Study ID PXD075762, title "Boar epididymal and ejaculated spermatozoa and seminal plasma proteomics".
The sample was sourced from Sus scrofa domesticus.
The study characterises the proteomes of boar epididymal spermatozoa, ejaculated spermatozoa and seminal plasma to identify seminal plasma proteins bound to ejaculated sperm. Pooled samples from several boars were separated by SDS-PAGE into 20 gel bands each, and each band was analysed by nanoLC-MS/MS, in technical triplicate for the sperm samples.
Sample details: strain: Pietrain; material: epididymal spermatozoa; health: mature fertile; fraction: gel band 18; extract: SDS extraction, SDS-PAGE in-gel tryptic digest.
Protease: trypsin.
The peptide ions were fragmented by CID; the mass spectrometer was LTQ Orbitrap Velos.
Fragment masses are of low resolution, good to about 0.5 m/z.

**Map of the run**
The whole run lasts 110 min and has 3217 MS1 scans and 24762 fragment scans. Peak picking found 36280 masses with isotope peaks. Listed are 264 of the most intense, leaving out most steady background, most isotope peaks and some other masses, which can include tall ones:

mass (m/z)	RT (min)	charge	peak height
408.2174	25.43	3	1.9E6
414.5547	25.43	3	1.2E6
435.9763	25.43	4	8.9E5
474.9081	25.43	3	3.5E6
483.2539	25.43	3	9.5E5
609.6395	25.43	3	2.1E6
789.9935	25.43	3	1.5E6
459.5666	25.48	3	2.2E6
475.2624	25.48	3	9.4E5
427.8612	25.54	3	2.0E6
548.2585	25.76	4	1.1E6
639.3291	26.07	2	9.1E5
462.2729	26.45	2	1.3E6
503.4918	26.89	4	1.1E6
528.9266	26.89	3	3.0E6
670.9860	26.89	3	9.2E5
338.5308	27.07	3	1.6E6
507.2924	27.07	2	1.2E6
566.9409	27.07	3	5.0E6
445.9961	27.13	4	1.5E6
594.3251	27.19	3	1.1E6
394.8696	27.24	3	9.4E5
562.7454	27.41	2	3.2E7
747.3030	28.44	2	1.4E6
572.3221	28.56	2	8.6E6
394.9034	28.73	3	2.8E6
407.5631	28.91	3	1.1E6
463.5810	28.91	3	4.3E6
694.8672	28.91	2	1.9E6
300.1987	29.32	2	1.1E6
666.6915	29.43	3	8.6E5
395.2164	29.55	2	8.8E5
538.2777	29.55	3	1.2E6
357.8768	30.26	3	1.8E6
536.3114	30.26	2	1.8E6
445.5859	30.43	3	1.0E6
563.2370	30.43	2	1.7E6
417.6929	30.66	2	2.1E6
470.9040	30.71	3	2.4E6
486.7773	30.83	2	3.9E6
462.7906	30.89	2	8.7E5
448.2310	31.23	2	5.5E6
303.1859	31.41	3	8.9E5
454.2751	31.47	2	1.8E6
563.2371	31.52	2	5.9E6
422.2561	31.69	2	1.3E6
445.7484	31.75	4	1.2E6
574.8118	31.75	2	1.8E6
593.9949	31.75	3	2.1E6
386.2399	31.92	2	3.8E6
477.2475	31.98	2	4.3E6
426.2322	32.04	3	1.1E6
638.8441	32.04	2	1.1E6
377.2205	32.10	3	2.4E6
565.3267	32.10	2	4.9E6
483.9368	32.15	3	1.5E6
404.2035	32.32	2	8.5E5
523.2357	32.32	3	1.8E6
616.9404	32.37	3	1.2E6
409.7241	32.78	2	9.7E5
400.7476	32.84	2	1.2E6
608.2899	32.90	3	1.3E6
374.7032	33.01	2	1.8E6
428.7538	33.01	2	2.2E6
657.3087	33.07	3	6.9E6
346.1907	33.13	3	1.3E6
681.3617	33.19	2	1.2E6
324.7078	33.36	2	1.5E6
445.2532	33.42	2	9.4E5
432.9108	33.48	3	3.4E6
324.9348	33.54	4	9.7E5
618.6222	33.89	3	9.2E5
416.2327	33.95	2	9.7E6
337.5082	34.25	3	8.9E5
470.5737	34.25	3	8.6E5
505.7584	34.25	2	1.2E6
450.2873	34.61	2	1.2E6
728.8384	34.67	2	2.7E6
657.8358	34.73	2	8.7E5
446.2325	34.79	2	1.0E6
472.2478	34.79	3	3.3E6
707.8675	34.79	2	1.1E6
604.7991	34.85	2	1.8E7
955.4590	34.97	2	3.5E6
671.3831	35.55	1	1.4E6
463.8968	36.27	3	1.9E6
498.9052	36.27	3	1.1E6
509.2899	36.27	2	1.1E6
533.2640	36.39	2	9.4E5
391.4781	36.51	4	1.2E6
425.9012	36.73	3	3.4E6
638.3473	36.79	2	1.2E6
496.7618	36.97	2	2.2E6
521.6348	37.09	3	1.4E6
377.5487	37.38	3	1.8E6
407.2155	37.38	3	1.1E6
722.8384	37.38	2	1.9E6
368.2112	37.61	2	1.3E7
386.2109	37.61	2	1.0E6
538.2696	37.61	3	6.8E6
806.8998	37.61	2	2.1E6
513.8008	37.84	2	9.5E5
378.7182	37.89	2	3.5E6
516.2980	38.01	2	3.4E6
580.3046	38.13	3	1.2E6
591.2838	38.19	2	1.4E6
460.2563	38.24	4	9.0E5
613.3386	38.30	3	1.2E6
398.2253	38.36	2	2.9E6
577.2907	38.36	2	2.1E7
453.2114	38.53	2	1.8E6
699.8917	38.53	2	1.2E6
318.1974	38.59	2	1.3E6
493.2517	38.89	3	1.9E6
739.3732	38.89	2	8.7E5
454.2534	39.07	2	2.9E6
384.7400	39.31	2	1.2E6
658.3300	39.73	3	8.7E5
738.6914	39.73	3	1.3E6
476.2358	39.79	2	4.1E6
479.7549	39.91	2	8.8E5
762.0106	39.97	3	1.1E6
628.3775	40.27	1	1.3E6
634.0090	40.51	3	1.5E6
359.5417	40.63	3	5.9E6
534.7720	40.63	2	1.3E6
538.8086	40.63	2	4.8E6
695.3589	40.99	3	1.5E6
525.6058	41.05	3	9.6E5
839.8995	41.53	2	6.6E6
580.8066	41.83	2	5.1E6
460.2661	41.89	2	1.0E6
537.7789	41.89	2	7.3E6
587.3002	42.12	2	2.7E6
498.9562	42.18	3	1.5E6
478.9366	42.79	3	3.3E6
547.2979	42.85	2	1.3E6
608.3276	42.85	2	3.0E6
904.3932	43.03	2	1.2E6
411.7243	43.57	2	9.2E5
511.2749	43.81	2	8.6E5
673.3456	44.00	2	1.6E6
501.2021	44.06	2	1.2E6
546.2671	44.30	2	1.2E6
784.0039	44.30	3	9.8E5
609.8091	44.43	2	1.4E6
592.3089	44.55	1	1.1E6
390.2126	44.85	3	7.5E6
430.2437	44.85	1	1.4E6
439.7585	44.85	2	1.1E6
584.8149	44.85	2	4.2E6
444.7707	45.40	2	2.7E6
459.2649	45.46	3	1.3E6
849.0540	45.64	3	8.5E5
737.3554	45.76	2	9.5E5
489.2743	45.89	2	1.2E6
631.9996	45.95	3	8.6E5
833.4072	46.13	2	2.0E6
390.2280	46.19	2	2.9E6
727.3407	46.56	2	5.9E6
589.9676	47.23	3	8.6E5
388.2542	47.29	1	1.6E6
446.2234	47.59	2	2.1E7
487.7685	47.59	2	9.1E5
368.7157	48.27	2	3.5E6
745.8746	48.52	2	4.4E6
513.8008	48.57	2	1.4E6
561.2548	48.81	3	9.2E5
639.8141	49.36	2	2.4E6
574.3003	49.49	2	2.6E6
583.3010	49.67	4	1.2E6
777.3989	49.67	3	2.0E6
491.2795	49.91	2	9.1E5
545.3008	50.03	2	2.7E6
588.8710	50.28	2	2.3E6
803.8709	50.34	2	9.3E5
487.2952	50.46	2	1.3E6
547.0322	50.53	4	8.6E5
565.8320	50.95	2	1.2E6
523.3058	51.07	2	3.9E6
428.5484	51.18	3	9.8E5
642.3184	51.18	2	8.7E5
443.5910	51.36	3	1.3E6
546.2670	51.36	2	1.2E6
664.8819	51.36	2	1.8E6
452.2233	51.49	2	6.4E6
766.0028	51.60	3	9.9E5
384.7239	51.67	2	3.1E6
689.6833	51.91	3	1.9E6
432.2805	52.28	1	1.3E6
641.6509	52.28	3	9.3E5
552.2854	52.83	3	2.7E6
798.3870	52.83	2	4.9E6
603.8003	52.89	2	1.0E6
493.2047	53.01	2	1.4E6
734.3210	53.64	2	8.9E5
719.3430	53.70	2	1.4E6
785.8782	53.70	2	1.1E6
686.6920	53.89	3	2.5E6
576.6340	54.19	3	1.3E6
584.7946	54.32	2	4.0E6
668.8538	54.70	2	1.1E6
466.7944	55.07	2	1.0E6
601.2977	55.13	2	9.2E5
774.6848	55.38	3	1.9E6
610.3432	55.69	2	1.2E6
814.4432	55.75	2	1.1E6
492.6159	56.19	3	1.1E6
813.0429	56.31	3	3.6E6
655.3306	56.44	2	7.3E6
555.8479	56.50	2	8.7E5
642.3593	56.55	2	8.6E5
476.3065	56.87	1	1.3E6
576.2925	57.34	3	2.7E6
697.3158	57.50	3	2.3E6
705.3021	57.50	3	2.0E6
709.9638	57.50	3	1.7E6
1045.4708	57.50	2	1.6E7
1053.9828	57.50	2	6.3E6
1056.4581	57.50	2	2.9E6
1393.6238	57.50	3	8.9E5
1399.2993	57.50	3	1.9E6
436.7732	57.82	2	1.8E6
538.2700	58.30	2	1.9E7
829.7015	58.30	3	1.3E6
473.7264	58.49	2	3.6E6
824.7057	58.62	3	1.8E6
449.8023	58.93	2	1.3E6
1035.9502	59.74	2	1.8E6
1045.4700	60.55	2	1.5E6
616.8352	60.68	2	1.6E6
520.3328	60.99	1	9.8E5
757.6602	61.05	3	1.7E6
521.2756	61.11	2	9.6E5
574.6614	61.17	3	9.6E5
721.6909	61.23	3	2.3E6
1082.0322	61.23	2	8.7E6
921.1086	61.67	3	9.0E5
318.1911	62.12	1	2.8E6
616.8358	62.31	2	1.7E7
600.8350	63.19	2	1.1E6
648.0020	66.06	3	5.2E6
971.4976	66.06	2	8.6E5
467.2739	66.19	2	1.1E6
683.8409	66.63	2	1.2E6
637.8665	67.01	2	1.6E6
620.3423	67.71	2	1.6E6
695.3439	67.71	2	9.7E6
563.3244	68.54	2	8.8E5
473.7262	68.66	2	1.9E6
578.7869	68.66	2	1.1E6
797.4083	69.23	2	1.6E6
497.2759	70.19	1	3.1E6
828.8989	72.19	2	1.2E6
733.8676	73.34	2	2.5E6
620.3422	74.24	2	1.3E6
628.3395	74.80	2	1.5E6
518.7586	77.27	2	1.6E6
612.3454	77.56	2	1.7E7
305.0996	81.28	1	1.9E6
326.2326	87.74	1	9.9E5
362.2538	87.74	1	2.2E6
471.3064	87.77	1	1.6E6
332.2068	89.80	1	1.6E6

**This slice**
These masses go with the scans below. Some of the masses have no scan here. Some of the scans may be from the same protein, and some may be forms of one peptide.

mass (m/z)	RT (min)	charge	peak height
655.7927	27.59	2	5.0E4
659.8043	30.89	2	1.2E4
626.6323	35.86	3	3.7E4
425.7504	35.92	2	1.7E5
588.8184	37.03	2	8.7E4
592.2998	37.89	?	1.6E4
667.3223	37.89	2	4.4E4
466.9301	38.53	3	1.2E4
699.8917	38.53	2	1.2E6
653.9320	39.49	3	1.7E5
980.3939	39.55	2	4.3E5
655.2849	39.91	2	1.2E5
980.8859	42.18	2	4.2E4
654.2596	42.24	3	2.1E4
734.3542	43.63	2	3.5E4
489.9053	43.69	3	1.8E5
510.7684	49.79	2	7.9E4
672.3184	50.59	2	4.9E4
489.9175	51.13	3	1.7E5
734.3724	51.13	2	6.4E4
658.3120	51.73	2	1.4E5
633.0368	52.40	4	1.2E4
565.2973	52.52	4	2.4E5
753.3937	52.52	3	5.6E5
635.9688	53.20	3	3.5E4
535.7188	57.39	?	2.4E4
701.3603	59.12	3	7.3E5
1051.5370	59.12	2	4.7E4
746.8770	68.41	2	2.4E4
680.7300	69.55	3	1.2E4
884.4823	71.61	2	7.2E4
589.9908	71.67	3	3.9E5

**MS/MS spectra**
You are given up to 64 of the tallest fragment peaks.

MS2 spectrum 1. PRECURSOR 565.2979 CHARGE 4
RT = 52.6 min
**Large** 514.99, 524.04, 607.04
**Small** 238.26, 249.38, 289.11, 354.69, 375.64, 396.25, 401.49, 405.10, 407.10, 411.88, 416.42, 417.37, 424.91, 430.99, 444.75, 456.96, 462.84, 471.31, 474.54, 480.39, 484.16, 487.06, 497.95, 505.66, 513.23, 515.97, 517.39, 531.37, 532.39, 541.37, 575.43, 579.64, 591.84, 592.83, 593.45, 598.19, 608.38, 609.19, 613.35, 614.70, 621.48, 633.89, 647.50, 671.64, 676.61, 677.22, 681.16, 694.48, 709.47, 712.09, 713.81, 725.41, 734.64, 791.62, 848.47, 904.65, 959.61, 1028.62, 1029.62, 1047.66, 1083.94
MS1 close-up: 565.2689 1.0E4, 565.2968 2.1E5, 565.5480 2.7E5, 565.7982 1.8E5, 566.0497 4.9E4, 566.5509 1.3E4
Annotation: y4 (416.42) | y4 13C (417.37) | b4-NH3 (480.39) | b14-H2O³⁺ (484.16) | y10-H2O²⁺ (514.99) | y10²⁺ (524.04) | y5 (531.37) | y5 13C (532.39) | b10-H2O²⁺ (541.37) | b11²⁺ (607.04) | y6 (694.48) | b14²⁺ (734.64) | y7 (791.62) | y8 (848.47)
Proposed peptide: RRPSAFPLSSLPTGPYDSPGR 99%
Protein: Uncharacterized protein (A0A8D1L8S2)

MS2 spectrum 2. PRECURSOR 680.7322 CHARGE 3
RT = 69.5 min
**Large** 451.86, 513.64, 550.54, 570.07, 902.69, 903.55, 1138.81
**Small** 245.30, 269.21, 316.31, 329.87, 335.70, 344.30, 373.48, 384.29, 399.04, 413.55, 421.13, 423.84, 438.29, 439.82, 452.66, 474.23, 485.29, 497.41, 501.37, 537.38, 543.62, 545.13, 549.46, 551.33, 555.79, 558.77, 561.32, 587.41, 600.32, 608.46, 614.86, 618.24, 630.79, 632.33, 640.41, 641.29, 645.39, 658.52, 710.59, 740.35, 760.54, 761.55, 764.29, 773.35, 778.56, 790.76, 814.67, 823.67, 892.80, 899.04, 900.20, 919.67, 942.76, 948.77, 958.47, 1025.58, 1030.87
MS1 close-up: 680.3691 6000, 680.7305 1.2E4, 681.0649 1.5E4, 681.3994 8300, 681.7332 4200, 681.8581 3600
Annotation: y6²⁺ (329.87) | y3 (373.48) | b5 (384.29) | b10²⁺ (439.82) | y8²⁺ (451.86) | y4 (474.23) | b6 (497.41) | b11²⁺ (513.64) | b12²⁺ (570.07) | y11-H2O²⁺ (608.46) | y6-H2O (640.41) | y6 (658.52) | b8 (710.59) | y17²⁺ (900.20) | y8 (902.69) | y8 13C (903.55) | y18-H2O²⁺ (919.67) | b11 (1025.58) | b12 (1138.81)
Proposed peptide: ALGAALGRPAFIPFPSTVVR 99%
Protein: Epimerase family protein SDR39U1 (A0A4X1STU7)

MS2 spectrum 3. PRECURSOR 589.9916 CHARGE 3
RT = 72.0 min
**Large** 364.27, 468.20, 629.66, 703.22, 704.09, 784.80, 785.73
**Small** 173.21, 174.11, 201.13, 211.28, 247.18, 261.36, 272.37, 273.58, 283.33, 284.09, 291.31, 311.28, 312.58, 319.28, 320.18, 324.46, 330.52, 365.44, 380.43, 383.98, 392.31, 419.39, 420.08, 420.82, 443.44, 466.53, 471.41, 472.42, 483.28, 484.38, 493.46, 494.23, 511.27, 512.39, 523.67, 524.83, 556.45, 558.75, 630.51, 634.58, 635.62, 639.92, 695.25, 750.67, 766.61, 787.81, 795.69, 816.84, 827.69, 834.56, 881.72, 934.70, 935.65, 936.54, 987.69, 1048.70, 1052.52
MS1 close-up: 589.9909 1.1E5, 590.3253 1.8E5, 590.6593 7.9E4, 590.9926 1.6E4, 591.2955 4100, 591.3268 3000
Annotation: a2 (173.21) | b2 (201.13) | y2 (272.37) | b3 (364.27) | b3 13C (365.44) | y6²⁺ (383.98) | y8²⁺ (468.20) | b4 (511.27) | b4 13C (512.39) | y11²⁺ (629.66) | y12²⁺ (703.22) | y6 (766.61) | y13²⁺ (784.80) | b7 (834.56) | y8 (934.70) | y8 13C (935.65)
Proposed peptide: SLYFPLLPAPPHYPR 99%
Protein: Uncharacterized protein (A0A8D1L8S2)

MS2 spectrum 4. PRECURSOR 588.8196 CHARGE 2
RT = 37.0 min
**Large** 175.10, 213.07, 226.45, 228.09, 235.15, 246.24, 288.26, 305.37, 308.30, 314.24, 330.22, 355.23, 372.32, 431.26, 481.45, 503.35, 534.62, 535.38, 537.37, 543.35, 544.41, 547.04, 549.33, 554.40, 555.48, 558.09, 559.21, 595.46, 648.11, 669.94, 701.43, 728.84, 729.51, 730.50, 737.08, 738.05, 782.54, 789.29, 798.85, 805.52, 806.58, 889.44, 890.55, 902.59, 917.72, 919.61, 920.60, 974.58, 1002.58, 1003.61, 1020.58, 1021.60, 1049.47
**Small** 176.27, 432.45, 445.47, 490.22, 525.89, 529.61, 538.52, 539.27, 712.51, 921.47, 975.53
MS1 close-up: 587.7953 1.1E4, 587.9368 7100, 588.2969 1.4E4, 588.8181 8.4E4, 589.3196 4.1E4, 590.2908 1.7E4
Annotation: y1 (175.10) | y2 (288.26) | b3 (372.32) | b7²⁺ (445.47) | y4 (595.46) | b6-NH3 (712.51) | b6 (729.51) | b6 13C (730.50) | y6 (805.52) | y6 13C (806.58) | b7 (889.44) | y7 (919.61) | b8 (1002.58) | y8 (1020.58) | y8 13C (1021.60)
Proposed peptide: RTNPIFC(+57.02)IR 99%
Protein: Lactotransferrin (A0A8D1HC73)

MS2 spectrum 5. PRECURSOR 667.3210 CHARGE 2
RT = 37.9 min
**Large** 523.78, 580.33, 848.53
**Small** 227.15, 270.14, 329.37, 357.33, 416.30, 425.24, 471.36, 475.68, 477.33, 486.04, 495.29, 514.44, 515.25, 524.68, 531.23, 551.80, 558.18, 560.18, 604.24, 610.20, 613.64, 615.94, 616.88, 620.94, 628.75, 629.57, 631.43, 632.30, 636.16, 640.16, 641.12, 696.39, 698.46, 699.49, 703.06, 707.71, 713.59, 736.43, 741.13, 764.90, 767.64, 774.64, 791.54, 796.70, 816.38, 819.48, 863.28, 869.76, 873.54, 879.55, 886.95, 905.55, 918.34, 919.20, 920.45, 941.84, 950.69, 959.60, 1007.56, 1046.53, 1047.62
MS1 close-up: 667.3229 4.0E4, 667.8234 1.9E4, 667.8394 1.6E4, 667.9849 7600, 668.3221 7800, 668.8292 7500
Relative to scan 1, this peptide measures about 924.54 Da lighter. Shared peaks include scan 1's y4, y5, y7, y8 and y10²⁺.
Annotation: b3-H2O (270.14) | y3 (329.37) | a4 (357.33) | y4 (416.30) | y10²⁺ (523.78) | y5 (531.23) | y11²⁺ (580.33) | y7 (791.54) | y8 (848.53) | b9 (918.34) | y10 (1046.53) | y10 13C (1047.62)
Proposed peptide: SSLPTGPYDSPGR 99%
Protein: Uncharacterized protein (A0A8D1L8S2)

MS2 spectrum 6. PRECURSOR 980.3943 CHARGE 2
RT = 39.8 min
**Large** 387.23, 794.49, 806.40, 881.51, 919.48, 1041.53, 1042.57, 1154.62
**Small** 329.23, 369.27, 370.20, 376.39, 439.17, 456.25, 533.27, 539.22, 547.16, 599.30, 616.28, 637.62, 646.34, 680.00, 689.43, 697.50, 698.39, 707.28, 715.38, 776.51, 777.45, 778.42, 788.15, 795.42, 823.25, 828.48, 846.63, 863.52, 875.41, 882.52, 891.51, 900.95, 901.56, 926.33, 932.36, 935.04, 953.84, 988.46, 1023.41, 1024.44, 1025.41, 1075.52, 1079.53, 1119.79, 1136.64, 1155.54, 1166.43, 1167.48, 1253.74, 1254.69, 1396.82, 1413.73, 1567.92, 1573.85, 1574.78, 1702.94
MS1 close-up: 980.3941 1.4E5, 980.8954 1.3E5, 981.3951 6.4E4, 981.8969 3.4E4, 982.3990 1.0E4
Annotation: b3-H2O (369.27) | y3 (376.39) | b3 (387.23) | y4 (539.22) | b4 (547.16) | b5-H2O (689.43) | y6 (697.50) | y12-H2O²⁺ (698.39) | b5 (707.28) | y7-H2O (776.51) | y7-NH3 (777.45) | y7 (794.49) | y7 13C (795.42) | b6 (806.40) | y8-H2O (863.52) | y8 (881.51) | y8 13C (882.52) | b7-H2O (901.56) | b7 (919.48) | y9-NH3 (1024.44) | y9-NH3 13C (1025.41) | y9 (1041.53) | y9 13C (1042.57) | b8 (1079.53) | y10-H2O (1136.64) | y10 (1154.62) | y10 13C (1155.54) | b9 (1166.43) | b9 13C (1167.48) | y11 (1253.74) | y11 13C (1254.69) | y12 (1413.73) | y13 (1573.85) | y13 13C (1574.78) | y14 (1702.94)
Proposed peptide: C(+57.02)PEC(+57.02)C(+57.02)VIC(+57.02)SPGTYNSR 99%
Protein: Zona pellucida-binding protein 1 (ZPBP, Q29108)

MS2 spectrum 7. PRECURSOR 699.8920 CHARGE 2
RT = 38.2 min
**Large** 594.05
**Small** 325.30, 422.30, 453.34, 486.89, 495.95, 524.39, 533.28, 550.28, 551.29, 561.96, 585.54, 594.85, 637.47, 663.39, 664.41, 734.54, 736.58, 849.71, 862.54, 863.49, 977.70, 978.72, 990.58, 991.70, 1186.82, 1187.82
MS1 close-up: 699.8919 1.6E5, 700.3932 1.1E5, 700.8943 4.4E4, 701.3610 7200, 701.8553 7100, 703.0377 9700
Annotation: y3 (422.30) | y8²⁺ (495.95) | y4 (550.28) | y4 13C (551.29) | y10²⁺ (594.05) | y5 (663.39) | y5 13C (664.41) | y6 (734.54) | b7 (736.58) | b8 (849.71) | y7 (862.54) | y7 13C (863.49) | b9 (977.70) | b9 13C (978.72) | y8 (990.58) | y8 13C (991.70) | y10 (1186.82) | y10 13C (1187.82)
Proposed peptide: VIPVQQAIQM(+15.99)QK 99%
Protein: Uncharacterized protein (A0A8D0JYD7)

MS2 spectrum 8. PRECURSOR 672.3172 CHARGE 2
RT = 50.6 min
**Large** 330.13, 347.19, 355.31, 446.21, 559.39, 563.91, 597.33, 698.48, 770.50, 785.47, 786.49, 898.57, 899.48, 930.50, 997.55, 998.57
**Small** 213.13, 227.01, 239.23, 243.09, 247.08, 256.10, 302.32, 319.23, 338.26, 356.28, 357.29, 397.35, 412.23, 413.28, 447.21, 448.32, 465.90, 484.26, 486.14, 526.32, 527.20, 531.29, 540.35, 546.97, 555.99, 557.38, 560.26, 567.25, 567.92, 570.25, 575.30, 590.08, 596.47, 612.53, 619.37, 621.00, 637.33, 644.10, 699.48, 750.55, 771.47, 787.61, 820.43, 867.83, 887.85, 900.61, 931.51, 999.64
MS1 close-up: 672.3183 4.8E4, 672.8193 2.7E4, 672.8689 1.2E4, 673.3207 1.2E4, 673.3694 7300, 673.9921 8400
Annotation: a2 (319.23) | b2 (347.19) | y3 (397.35) | b3 (446.21) | y4 (526.32) | a4 (531.29) | b4 (559.39) | y5 (597.33) | y6 (698.48) | y6 13C (699.48) | y7 (785.47) | y7 13C (786.49) | y8 (898.57) | y8 13C (899.48) | y9 (997.55) | y9 13C (998.57)
Proposed peptide: WC(+57.02)VISTAEYSK 99%
Protein: Lactotransferrin (A0A8D1HC73)

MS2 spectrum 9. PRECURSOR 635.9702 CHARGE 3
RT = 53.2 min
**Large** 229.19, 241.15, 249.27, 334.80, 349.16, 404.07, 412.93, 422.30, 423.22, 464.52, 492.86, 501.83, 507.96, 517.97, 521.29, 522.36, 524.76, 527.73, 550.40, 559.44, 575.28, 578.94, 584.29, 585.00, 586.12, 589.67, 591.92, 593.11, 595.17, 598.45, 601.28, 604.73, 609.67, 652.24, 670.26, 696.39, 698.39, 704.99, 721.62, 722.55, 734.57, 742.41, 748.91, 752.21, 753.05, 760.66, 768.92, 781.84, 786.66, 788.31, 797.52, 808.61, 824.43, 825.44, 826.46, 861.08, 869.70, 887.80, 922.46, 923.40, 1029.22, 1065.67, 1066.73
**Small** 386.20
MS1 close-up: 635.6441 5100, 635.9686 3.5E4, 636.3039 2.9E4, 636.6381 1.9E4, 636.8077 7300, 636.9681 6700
Annotation: b7²⁺ (412.93) | y4 (422.30) | b8²⁺ (492.86) | y5 (521.29) | y5 13C (522.36) | y15³⁺ (578.94) | b10²⁺ (593.11) | b6 (696.39) | y7 (721.62) | y13²⁺ (742.41) | y8 (808.61) | b7 (824.43) | b7 13C (825.44) | y9 (922.46)
Proposed peptide: DGIHC(+57.02)LQC(+57.02)NSSLVFGAK 99%
Protein: Zona pellucida-binding protein 1 (ZPBP, Q29108)

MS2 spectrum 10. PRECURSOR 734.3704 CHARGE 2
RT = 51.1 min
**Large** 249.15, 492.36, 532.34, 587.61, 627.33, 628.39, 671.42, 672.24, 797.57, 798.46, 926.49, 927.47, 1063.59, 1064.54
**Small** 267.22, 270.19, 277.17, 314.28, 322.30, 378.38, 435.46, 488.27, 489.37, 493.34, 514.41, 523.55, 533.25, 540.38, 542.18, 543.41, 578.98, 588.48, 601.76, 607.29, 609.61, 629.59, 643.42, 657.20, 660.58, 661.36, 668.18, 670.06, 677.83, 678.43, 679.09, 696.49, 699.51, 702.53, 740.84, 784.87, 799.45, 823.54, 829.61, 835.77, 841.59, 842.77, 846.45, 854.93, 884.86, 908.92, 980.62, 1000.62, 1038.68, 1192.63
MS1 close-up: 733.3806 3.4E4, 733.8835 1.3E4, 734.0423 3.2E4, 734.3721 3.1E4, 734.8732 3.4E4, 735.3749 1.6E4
Annotation: a2 (249.15) | b2 (277.17) | y2 (322.30) | a4 (514.41) | y9²⁺ (532.34) | y4 (540.38) | y5 (627.33) | y5 13C (628.39) | a5 (643.42) | b5 (671.42) | b5 13C (672.24) | y7 (797.57) | y7 13C (798.46) | b7-H2O (823.54) | b7 (841.59) | y8 (926.49) | y8 13C (927.47) | y9 (1063.59) | y9 13C (1064.54)
Proposed peptide: IYQHEGISAFFR 99%
Protein: ADP/ATP translocase (SLC25A31, F1RRA6)

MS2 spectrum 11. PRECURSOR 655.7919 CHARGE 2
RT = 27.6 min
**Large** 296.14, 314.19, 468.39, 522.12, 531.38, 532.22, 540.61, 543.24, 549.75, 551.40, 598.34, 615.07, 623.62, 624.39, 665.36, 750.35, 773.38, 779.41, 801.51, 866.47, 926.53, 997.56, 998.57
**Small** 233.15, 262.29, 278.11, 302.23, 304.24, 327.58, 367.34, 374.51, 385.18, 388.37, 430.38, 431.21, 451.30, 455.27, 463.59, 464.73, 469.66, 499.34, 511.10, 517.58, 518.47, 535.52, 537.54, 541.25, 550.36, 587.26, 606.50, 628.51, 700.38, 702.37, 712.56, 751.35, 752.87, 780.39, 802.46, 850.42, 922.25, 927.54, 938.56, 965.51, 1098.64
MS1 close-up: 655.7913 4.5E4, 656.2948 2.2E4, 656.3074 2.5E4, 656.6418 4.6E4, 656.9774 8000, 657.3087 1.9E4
Annotation: b3-H2O (296.14) | b3 (314.19) | b4 (385.18) | y3 (388.37) | y8²⁺ (499.34) | y4 (551.40) | y10²⁺ (598.34) | y5 (665.36) | y6 (779.41) | y6 13C (780.39) | y7 (926.53) | y7 13C (927.54) | y8 (997.56) | y8 13C (998.57) | y9 (1098.64)
Proposed peptide: DPTAM(+15.99)NNYNVR 99%
Protein: Uncharacterized protein (A0A8D0I983)

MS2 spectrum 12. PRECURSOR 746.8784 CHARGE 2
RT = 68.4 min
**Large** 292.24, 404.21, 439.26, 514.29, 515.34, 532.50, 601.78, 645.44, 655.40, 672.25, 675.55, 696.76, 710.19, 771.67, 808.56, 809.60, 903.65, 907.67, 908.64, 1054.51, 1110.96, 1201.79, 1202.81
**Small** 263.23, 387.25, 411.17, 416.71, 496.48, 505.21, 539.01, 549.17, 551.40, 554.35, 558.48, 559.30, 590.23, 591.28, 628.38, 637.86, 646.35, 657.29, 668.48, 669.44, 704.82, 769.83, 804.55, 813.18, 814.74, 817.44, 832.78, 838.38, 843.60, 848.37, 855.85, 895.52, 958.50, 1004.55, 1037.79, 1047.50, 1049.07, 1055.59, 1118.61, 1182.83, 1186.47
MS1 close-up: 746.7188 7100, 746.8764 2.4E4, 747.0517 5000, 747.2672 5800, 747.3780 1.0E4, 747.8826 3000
Annotation: b2 (292.24) | y3-NH3 (387.25) | y3 (404.21) | a3 (411.17) | b3 (439.26) | y4-H2O (514.29) | y4-NH3 (515.34) | y4 (532.50) | a4 (558.48) | y5 (645.44) | y5 13C (646.35) | b5-NH3 (668.48) | y6 (808.56) | y6 13C (809.60) | b6 (848.37) | y7 (907.67) | y7 13C (908.64) | y8 (1054.51) | y8 13C (1055.59) | y9 (1201.79)
Proposed peptide: YQFFVYLQQEK 99%
Protein: Phosphatidylethanolamine binding protein 4 (PEBP4, A0A4X1VEI0)

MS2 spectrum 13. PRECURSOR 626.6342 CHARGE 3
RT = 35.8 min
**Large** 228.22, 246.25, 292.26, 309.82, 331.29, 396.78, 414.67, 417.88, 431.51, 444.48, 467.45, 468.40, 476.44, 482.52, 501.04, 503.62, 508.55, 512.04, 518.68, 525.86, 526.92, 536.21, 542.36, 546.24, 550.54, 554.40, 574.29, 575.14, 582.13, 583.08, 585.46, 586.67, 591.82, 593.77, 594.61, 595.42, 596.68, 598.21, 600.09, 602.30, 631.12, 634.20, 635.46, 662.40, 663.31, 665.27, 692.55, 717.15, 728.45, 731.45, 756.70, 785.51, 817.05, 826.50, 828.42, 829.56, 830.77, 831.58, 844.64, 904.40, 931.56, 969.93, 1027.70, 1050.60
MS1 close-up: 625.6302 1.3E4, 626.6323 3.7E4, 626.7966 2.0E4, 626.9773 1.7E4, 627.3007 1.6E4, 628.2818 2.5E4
Annotation: y2-H2O (228.22) | y2 (246.25) | y8²⁺ (414.67) | b8-H2O²⁺ (467.45) | b8²⁺ (476.44) | b9²⁺ (525.86) | y10²⁺ (542.36) | y15³⁺ (554.40) | b10²⁺ (574.29) | y6-NH3 (585.46) | y11²⁺ (591.82) | b5 (595.42) | y6 (602.30) | y7 (731.45) | b15²⁺ (817.05) | y8 (828.42) | y8 13C (829.56) | y15²⁺ (830.77) | y16²⁺ (904.40) | b9 (1050.60)
Proposed peptide: AM(+15.99)DNM(+15.99)TVRVPEAVADAR 99%
Protein: Adrenodoxin, mitochondrial (FDX1, P00258)

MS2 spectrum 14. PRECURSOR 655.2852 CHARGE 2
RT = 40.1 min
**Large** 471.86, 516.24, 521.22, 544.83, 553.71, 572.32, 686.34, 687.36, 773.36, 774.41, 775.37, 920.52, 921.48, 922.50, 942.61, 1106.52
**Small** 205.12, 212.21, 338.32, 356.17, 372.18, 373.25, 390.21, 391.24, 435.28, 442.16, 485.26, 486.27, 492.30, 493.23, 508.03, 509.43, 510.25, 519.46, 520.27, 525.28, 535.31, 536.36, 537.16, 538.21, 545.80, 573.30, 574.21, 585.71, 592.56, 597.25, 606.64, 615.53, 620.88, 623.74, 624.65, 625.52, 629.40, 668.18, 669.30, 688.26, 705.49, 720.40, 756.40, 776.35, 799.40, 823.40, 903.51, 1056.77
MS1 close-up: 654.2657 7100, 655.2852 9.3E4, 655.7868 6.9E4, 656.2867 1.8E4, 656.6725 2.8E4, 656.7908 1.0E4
Annotation: b2 (205.12) | y2 (338.32) | b4-H2O (372.18) | b4 (390.21) | y3 (485.26) | b5-NH3 (520.27) | b5 (537.16) | y4 (572.32) | y5 (686.34) | b7-H2O (720.40) | y6 (773.36) | y7 (920.52)
Proposed peptide: GFGQFSNSM(+15.99)YR 99%
Protein: Uncharacterized protein (A0A8D0I983)

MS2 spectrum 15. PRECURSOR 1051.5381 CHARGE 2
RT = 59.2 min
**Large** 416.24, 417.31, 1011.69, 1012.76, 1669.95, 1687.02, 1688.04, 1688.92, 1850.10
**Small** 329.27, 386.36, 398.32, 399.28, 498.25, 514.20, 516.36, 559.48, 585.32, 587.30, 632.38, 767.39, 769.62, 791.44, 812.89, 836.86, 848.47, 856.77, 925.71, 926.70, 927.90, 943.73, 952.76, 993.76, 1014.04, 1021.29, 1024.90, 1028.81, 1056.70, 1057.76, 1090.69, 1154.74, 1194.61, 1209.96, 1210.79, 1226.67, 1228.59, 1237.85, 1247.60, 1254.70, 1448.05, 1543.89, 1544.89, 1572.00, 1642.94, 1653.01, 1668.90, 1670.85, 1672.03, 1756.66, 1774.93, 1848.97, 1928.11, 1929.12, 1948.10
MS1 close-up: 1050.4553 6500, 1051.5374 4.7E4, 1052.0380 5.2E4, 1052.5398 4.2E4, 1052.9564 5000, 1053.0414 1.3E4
Compared with scan 1, this peptide measures about 156.10 Da lighter. Recurring here: scan 1's y4, y7 and y8.
Annotation: y3 (329.27) | y4-H2O (398.32) | y4-NH3 (399.28) | y4 (416.24) | y4 13C (417.31) | y5-NH3 (514.20) | b5 (559.48) | b7 (769.62) | y7 (791.44) | y8 (848.47) | b8 (856.77) | b9-H2O (925.71) | b9-NH3 (926.70) | b9 (943.73) | b10 (1056.70) | b10 13C (1057.76) | y12-H2O (1228.59) | b12-NH3 (1237.85) | b12 (1254.70) | y15 (1543.89) | y15 13C (1544.89) | b15 (1572.00) | b16-H2O (1668.90) | b16-NH3 (1669.95) | b16-NH3 13C (1670.85) | b16 (1687.02) | b16 13C (1688.04) | y18 (1848.97)
Proposed peptide: RPSAFPLSSLPTGPYDSPGR 99%
Protein: Uncharacterized protein (A0A8D1L8S2)

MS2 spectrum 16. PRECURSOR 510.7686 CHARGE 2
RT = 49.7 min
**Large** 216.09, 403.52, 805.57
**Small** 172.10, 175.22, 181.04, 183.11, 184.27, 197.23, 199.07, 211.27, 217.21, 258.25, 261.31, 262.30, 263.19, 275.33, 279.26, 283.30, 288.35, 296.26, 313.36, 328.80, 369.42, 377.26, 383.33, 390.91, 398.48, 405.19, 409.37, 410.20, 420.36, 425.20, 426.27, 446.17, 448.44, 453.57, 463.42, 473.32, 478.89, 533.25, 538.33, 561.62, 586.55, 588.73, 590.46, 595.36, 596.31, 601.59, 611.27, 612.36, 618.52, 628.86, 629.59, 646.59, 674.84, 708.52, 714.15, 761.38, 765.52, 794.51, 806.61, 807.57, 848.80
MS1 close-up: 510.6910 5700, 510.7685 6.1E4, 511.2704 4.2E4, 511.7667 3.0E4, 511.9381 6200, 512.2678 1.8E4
Against scan 4, the neutral mass is about 156.10 Da lighter. Recurring here: scan 4's y1, y2, y4 and y6. Moved by the same mass: that scan's b3 to 216.09 (b2 here).
Annotation: y1 (175.22) | b2-NH3 (199.07) | b2 (216.09) | y2 (288.35) | b3-NH3 (296.26) | y6²⁺ (403.52) | b4-NH3 (409.37) | b4 (426.27) | y3 (448.44) | y4 (595.36) | y4 13C (596.31) | y5 (708.52) | y6 (805.57) | y6 13C (806.61)
Proposed peptide: TNPIFC(+57.02)IR 99%
Protein: Lactotransferrin (A0A8D1HC73)

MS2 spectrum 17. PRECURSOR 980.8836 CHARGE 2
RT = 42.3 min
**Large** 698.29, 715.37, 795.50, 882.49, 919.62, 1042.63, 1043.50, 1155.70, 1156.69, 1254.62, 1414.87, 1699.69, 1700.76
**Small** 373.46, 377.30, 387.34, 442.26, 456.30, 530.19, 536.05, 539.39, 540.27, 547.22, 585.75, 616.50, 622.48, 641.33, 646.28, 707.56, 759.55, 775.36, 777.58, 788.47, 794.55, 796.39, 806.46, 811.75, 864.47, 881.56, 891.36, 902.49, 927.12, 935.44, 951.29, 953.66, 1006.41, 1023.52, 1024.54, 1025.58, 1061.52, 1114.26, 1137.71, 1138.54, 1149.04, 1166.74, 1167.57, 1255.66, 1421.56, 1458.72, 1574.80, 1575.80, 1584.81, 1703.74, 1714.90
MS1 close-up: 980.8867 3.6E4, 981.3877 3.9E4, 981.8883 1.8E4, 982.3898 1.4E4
Relative to scan 6, the neutral mass is about 0.98 Da heavier. Recurring here: that scan's b3, b4, b5, b6, b7 and b9.
Annotation: y3 (377.30) | b3 (387.34) | y4 (540.27) | b4 (547.22) | y5 (641.33) | y6 (698.29) | b5 (707.56) | y7-H2O (777.58) | b6-H2O (788.47) | y7 (795.50) | y7 13C (796.39) | b6 (806.46) | y8-H2O (864.47) | y8 (882.49) | b7 (919.62) | y9-H2O (1024.54) | y9-NH3 (1025.58) | y9 (1042.63) | y9 13C (1043.50) | b8-H2O (1061.52) | y10-H2O (1137.71) | y10 (1155.70) | y10 13C (1156.69) | b9 (1166.74) | y11 (1254.62) | y11 13C (1255.66) | y12 (1414.87) | b12 (1421.56) | y13 (1574.80) | b13 (1584.81) | b14 (1699.69) | b14 13C (1700.76) | y14 (1703.74)
Proposed peptide: C(+57.02)PEC(+57.02)C(+57.02)VIC(+57.02)SPGTYN(+0.98)SR 98%
Protein: Zona pellucida-binding protein 1 (ZPBP, Q29108)

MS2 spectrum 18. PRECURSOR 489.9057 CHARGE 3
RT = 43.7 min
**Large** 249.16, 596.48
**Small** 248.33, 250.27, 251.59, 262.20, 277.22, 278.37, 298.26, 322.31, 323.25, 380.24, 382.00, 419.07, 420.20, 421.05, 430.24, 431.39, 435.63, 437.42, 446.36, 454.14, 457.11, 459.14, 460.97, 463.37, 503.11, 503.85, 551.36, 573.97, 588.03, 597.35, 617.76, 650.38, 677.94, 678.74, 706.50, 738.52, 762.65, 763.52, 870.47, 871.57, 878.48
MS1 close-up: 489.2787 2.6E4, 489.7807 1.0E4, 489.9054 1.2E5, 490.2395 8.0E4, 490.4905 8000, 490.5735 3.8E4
Annotation: a2 (249.16) | b2 (277.22) | y2 (322.31) | y6²⁺ (382.00) | y3-NH3 (420.20) | y3-NH3 13C (421.05) | y4 (551.36) | b9²⁺ (573.97) | y9²⁺ (596.48) | y10²⁺ (677.94) | b5 (706.50)
Proposed peptide: LYWKDPNNDFR 99%
Protein: Thioredoxin domain-containing protein 17 (A0A8D1ET61)

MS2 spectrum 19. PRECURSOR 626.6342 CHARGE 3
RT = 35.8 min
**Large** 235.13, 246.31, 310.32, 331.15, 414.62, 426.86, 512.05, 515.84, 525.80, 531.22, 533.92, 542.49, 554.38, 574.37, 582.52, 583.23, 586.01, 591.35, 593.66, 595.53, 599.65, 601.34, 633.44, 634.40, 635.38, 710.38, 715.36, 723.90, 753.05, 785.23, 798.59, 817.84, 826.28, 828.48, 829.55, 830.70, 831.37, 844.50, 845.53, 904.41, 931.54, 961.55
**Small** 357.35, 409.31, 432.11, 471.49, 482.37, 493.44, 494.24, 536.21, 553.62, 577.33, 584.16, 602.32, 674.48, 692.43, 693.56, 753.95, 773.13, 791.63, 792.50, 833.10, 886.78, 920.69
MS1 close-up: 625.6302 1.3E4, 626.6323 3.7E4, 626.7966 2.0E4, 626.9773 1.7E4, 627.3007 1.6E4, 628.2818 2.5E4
Same precursor as scan 13 and at about the same time. The peaks in common include scan 13's b9²⁺, b10²⁺, y2, y8, y10²⁺, y15²⁺ and y16²⁺.
Annotation: y2 (246.31) | y4 (432.11) | b9²⁺ (525.80) | y5 (531.22) | y10²⁺ (542.49) | b10²⁺ (574.37) | b12²⁺ (674.48) | b13²⁺ (723.90) | y14²⁺ (773.13) | y8 (828.48) | y8 13C (829.55) | y15²⁺ (830.70) | y16²⁺ (904.41)
Proposed peptide: AM(+15.99)DNM(+15.99)TVRVPEAVADAR 99%
Protein: Adrenodoxin, mitochondrial (FDX1, P00258)

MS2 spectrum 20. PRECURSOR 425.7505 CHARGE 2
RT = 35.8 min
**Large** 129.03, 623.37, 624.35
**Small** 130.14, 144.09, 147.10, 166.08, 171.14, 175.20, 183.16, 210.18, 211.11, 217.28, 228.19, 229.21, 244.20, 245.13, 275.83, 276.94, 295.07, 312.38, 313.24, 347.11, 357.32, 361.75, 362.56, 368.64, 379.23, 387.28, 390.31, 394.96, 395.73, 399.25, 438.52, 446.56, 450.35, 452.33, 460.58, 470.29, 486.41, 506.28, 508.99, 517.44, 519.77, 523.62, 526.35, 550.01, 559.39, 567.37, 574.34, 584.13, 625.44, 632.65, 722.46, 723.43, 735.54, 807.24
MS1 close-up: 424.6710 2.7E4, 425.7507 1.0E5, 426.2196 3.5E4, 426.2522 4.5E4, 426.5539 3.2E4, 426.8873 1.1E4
Annotation: b2-NH3 (211.11) | b2 (228.19) | y5²⁺ (312.38) | y6²⁺ (361.75) | y5 (623.37) | y5 13C (624.35) | y6 (722.46) | y6 13C (723.43)
Proposed peptide: KVPFFGR 99%
Protein: Prokineticin 2 (PROK2, A0A4X1VA03)

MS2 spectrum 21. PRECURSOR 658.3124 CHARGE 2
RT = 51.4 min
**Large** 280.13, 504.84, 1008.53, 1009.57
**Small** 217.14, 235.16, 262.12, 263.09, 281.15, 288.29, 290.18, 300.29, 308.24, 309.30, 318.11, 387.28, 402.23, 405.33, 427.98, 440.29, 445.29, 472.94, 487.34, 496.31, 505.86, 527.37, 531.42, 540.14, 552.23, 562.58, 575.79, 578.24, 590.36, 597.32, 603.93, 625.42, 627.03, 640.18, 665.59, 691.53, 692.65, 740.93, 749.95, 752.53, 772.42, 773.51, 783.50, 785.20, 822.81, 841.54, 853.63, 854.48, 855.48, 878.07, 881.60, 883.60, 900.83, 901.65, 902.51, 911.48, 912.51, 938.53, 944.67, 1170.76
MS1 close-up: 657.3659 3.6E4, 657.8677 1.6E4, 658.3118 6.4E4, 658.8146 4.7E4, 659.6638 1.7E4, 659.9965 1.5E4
Annotation: a2 (280.13) | b2-H2O (290.18) | b2 (308.24) | b3-H2O (387.28) | b3 (405.33) | y9²⁺ (504.84) | b5 (625.42) | y6 (691.53) | y6 13C (692.65) | y7 (854.48) | y7 13C (855.48) | y8 (911.48) | y8 13C (912.51) | y9 (1008.53) | y9 13C (1009.57)
Proposed peptide: C(+57.02)FPGYGM(+15.99)NILK 99%
Protein: Zona pellucida-binding protein 1 (ZPBP, Q29108)

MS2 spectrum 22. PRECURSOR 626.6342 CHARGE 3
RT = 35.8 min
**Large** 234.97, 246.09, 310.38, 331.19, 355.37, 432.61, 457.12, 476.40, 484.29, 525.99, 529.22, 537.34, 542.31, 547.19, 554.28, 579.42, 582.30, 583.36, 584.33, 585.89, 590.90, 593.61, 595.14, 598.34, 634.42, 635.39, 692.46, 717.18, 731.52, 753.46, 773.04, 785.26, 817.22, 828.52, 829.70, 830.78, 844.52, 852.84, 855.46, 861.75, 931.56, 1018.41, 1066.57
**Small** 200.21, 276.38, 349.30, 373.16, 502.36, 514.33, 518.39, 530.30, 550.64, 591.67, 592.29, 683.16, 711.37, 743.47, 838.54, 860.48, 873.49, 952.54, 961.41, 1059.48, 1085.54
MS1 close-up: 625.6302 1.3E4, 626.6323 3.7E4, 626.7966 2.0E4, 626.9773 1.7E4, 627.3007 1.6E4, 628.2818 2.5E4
Same precursor as scan 13 and at about the same time. A modification may sit on another residue here, which would move the fragments between the two sites. Recurring here: scan 13's b8²⁺, b9²⁺, b15²⁺, y2, y7, y8, y10²⁺ and y11²⁺.
Annotation: y2 (246.09) | b8²⁺ (476.40) | y5-NH3 (514.33) | b9²⁺ (525.99) | y10²⁺ (542.31) | y6-H2O (584.33) | y11²⁺ (592.29) | b5 (595.14) | y7 (731.52) | b15²⁺ (817.22) | y8 (828.52) | y8 13C (829.70) | y15²⁺ (838.54) | b16²⁺ (852.84)
Proposed peptide: AMDNM(+31.99)TVRVPEAVADAR 55%; alternatively AM(+31.99)DNMTVRVPEAVADAR 15%; alternatively other 30%
Positional isomers that this scan does not fully resolve.
Protein: Adrenodoxin, mitochondrial (FDX1, P00258), if the peptide is right

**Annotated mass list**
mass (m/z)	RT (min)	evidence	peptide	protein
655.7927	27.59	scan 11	DPTAM(+15.99)NNYNVR	Uncharacterized protein (A0A8D0I983)
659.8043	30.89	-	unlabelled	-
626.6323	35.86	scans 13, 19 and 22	AM(+15.99)DNM(+15.99)TVRVPEAVADAR	FDX1
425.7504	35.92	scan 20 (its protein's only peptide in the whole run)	KVPFFGR	PROK2 (rests on one peptide)
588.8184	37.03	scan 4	RTNPIFC(+57.02)IR	Lactotransferrin (A0A8D1HC73)
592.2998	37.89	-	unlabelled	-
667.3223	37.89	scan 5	SSLPTGPYDSPGR	Uncharacterized protein (A0A8D1L8S2)
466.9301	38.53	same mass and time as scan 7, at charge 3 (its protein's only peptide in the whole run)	VIPVQQAIQM(+15.99)QK	Uncharacterized protein (A0A8D0JYD7) (rests on one peptide)
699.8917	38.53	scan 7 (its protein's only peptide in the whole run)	VIPVQQAIQM(+15.99)QK	Uncharacterized protein (A0A8D0JYD7) (rests on one peptide)
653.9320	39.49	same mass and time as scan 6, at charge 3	C(+57.02)PEC(+57.02)C(+57.02)VIC(+57.02)SPGTYNSR	ZPBP
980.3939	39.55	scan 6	C(+57.02)PEC(+57.02)C(+57.02)VIC(+57.02)SPGTYNSR	ZPBP
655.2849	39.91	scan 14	GFGQFSNSM(+15.99)YR	Uncharacterized protein (A0A8D0I983)
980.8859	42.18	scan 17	C(+57.02)PEC(+57.02)C(+57.02)VIC(+57.02)SPGTYN(+0.98)SR	ZPBP
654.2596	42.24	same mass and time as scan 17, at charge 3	C(+57.02)PEC(+57.02)C(+57.02)VIC(+57.02)SPGTYN(+0.98)SR	ZPBP
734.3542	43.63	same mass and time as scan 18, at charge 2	LYWKDPNNDFR	Thioredoxin domain-containing protein 17 (A0A8D1ET61)
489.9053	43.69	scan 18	LYWKDPNNDFR	Thioredoxin domain-containing protein 17 (A0A8D1ET61)
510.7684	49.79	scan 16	TNPIFC(+57.02)IR	Lactotransferrin (A0A8D1HC73)
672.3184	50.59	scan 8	WC(+57.02)VISTAEYSK	Lactotransferrin (A0A8D1HC73)
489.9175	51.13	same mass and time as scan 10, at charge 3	IYQHEGISAFFR	SLC25A31
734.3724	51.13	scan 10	IYQHEGISAFFR	SLC25A31
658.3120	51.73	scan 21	C(+57.02)FPGYGM(+15.99)NILK	ZPBP
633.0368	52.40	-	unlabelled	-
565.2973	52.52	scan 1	RRPSAFPLSSLPTGPYDSPGR	Uncharacterized protein (A0A8D1L8S2)
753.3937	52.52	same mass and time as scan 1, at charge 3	RRPSAFPLSSLPTGPYDSPGR	Uncharacterized protein (A0A8D1L8S2)
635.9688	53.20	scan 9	DGIHC(+57.02)LQC(+57.02)NSSLVFGAK	ZPBP
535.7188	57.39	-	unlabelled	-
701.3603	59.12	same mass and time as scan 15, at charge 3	RPSAFPLSSLPTGPYDSPGR	Uncharacterized protein (A0A8D1L8S2)
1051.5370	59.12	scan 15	RPSAFPLSSLPTGPYDSPGR	Uncharacterized protein (A0A8D1L8S2)
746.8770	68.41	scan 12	YQFFVYLQQEK	PEBP4
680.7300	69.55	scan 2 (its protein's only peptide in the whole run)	ALGAALGRPAFIPFPSTVVR	Epimerase family protein SDR39U1 (A0A4X1STU7) (rests on one peptide)
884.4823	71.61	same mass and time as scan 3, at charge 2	SLYFPLLPAPPHYPR	Uncharacterized protein (A0A8D1L8S2)
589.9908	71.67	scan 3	SLYFPLLPAPPHYPR	Uncharacterized protein (A0A8D1L8S2)

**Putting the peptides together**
- Scans 1, 3, 5 and 15: 4 peptides of Uncharacterized protein (A0A8D1L8S2). These scans cover residues 181-195 and 258-278 of its 286 residues.
- Scans 4, 8 and 16: 3 peptides of Lactotransferrin (A0A8D1HC73). These scans cover residues 27-37 and 47-55 of its 704 residues.
- Scans 6, 9, 17 and 21: 3 peptides of Zona pellucida-binding protein 1 (ZPBP, Q29108). These scans cover residues 301-311 and 315-347 of its 350 residues.
- Scans 11 and 14: 2 peptides of Uncharacterized protein (A0A8D0I983). These scans cover residues 215-225 and 267-277 of its 748 residues.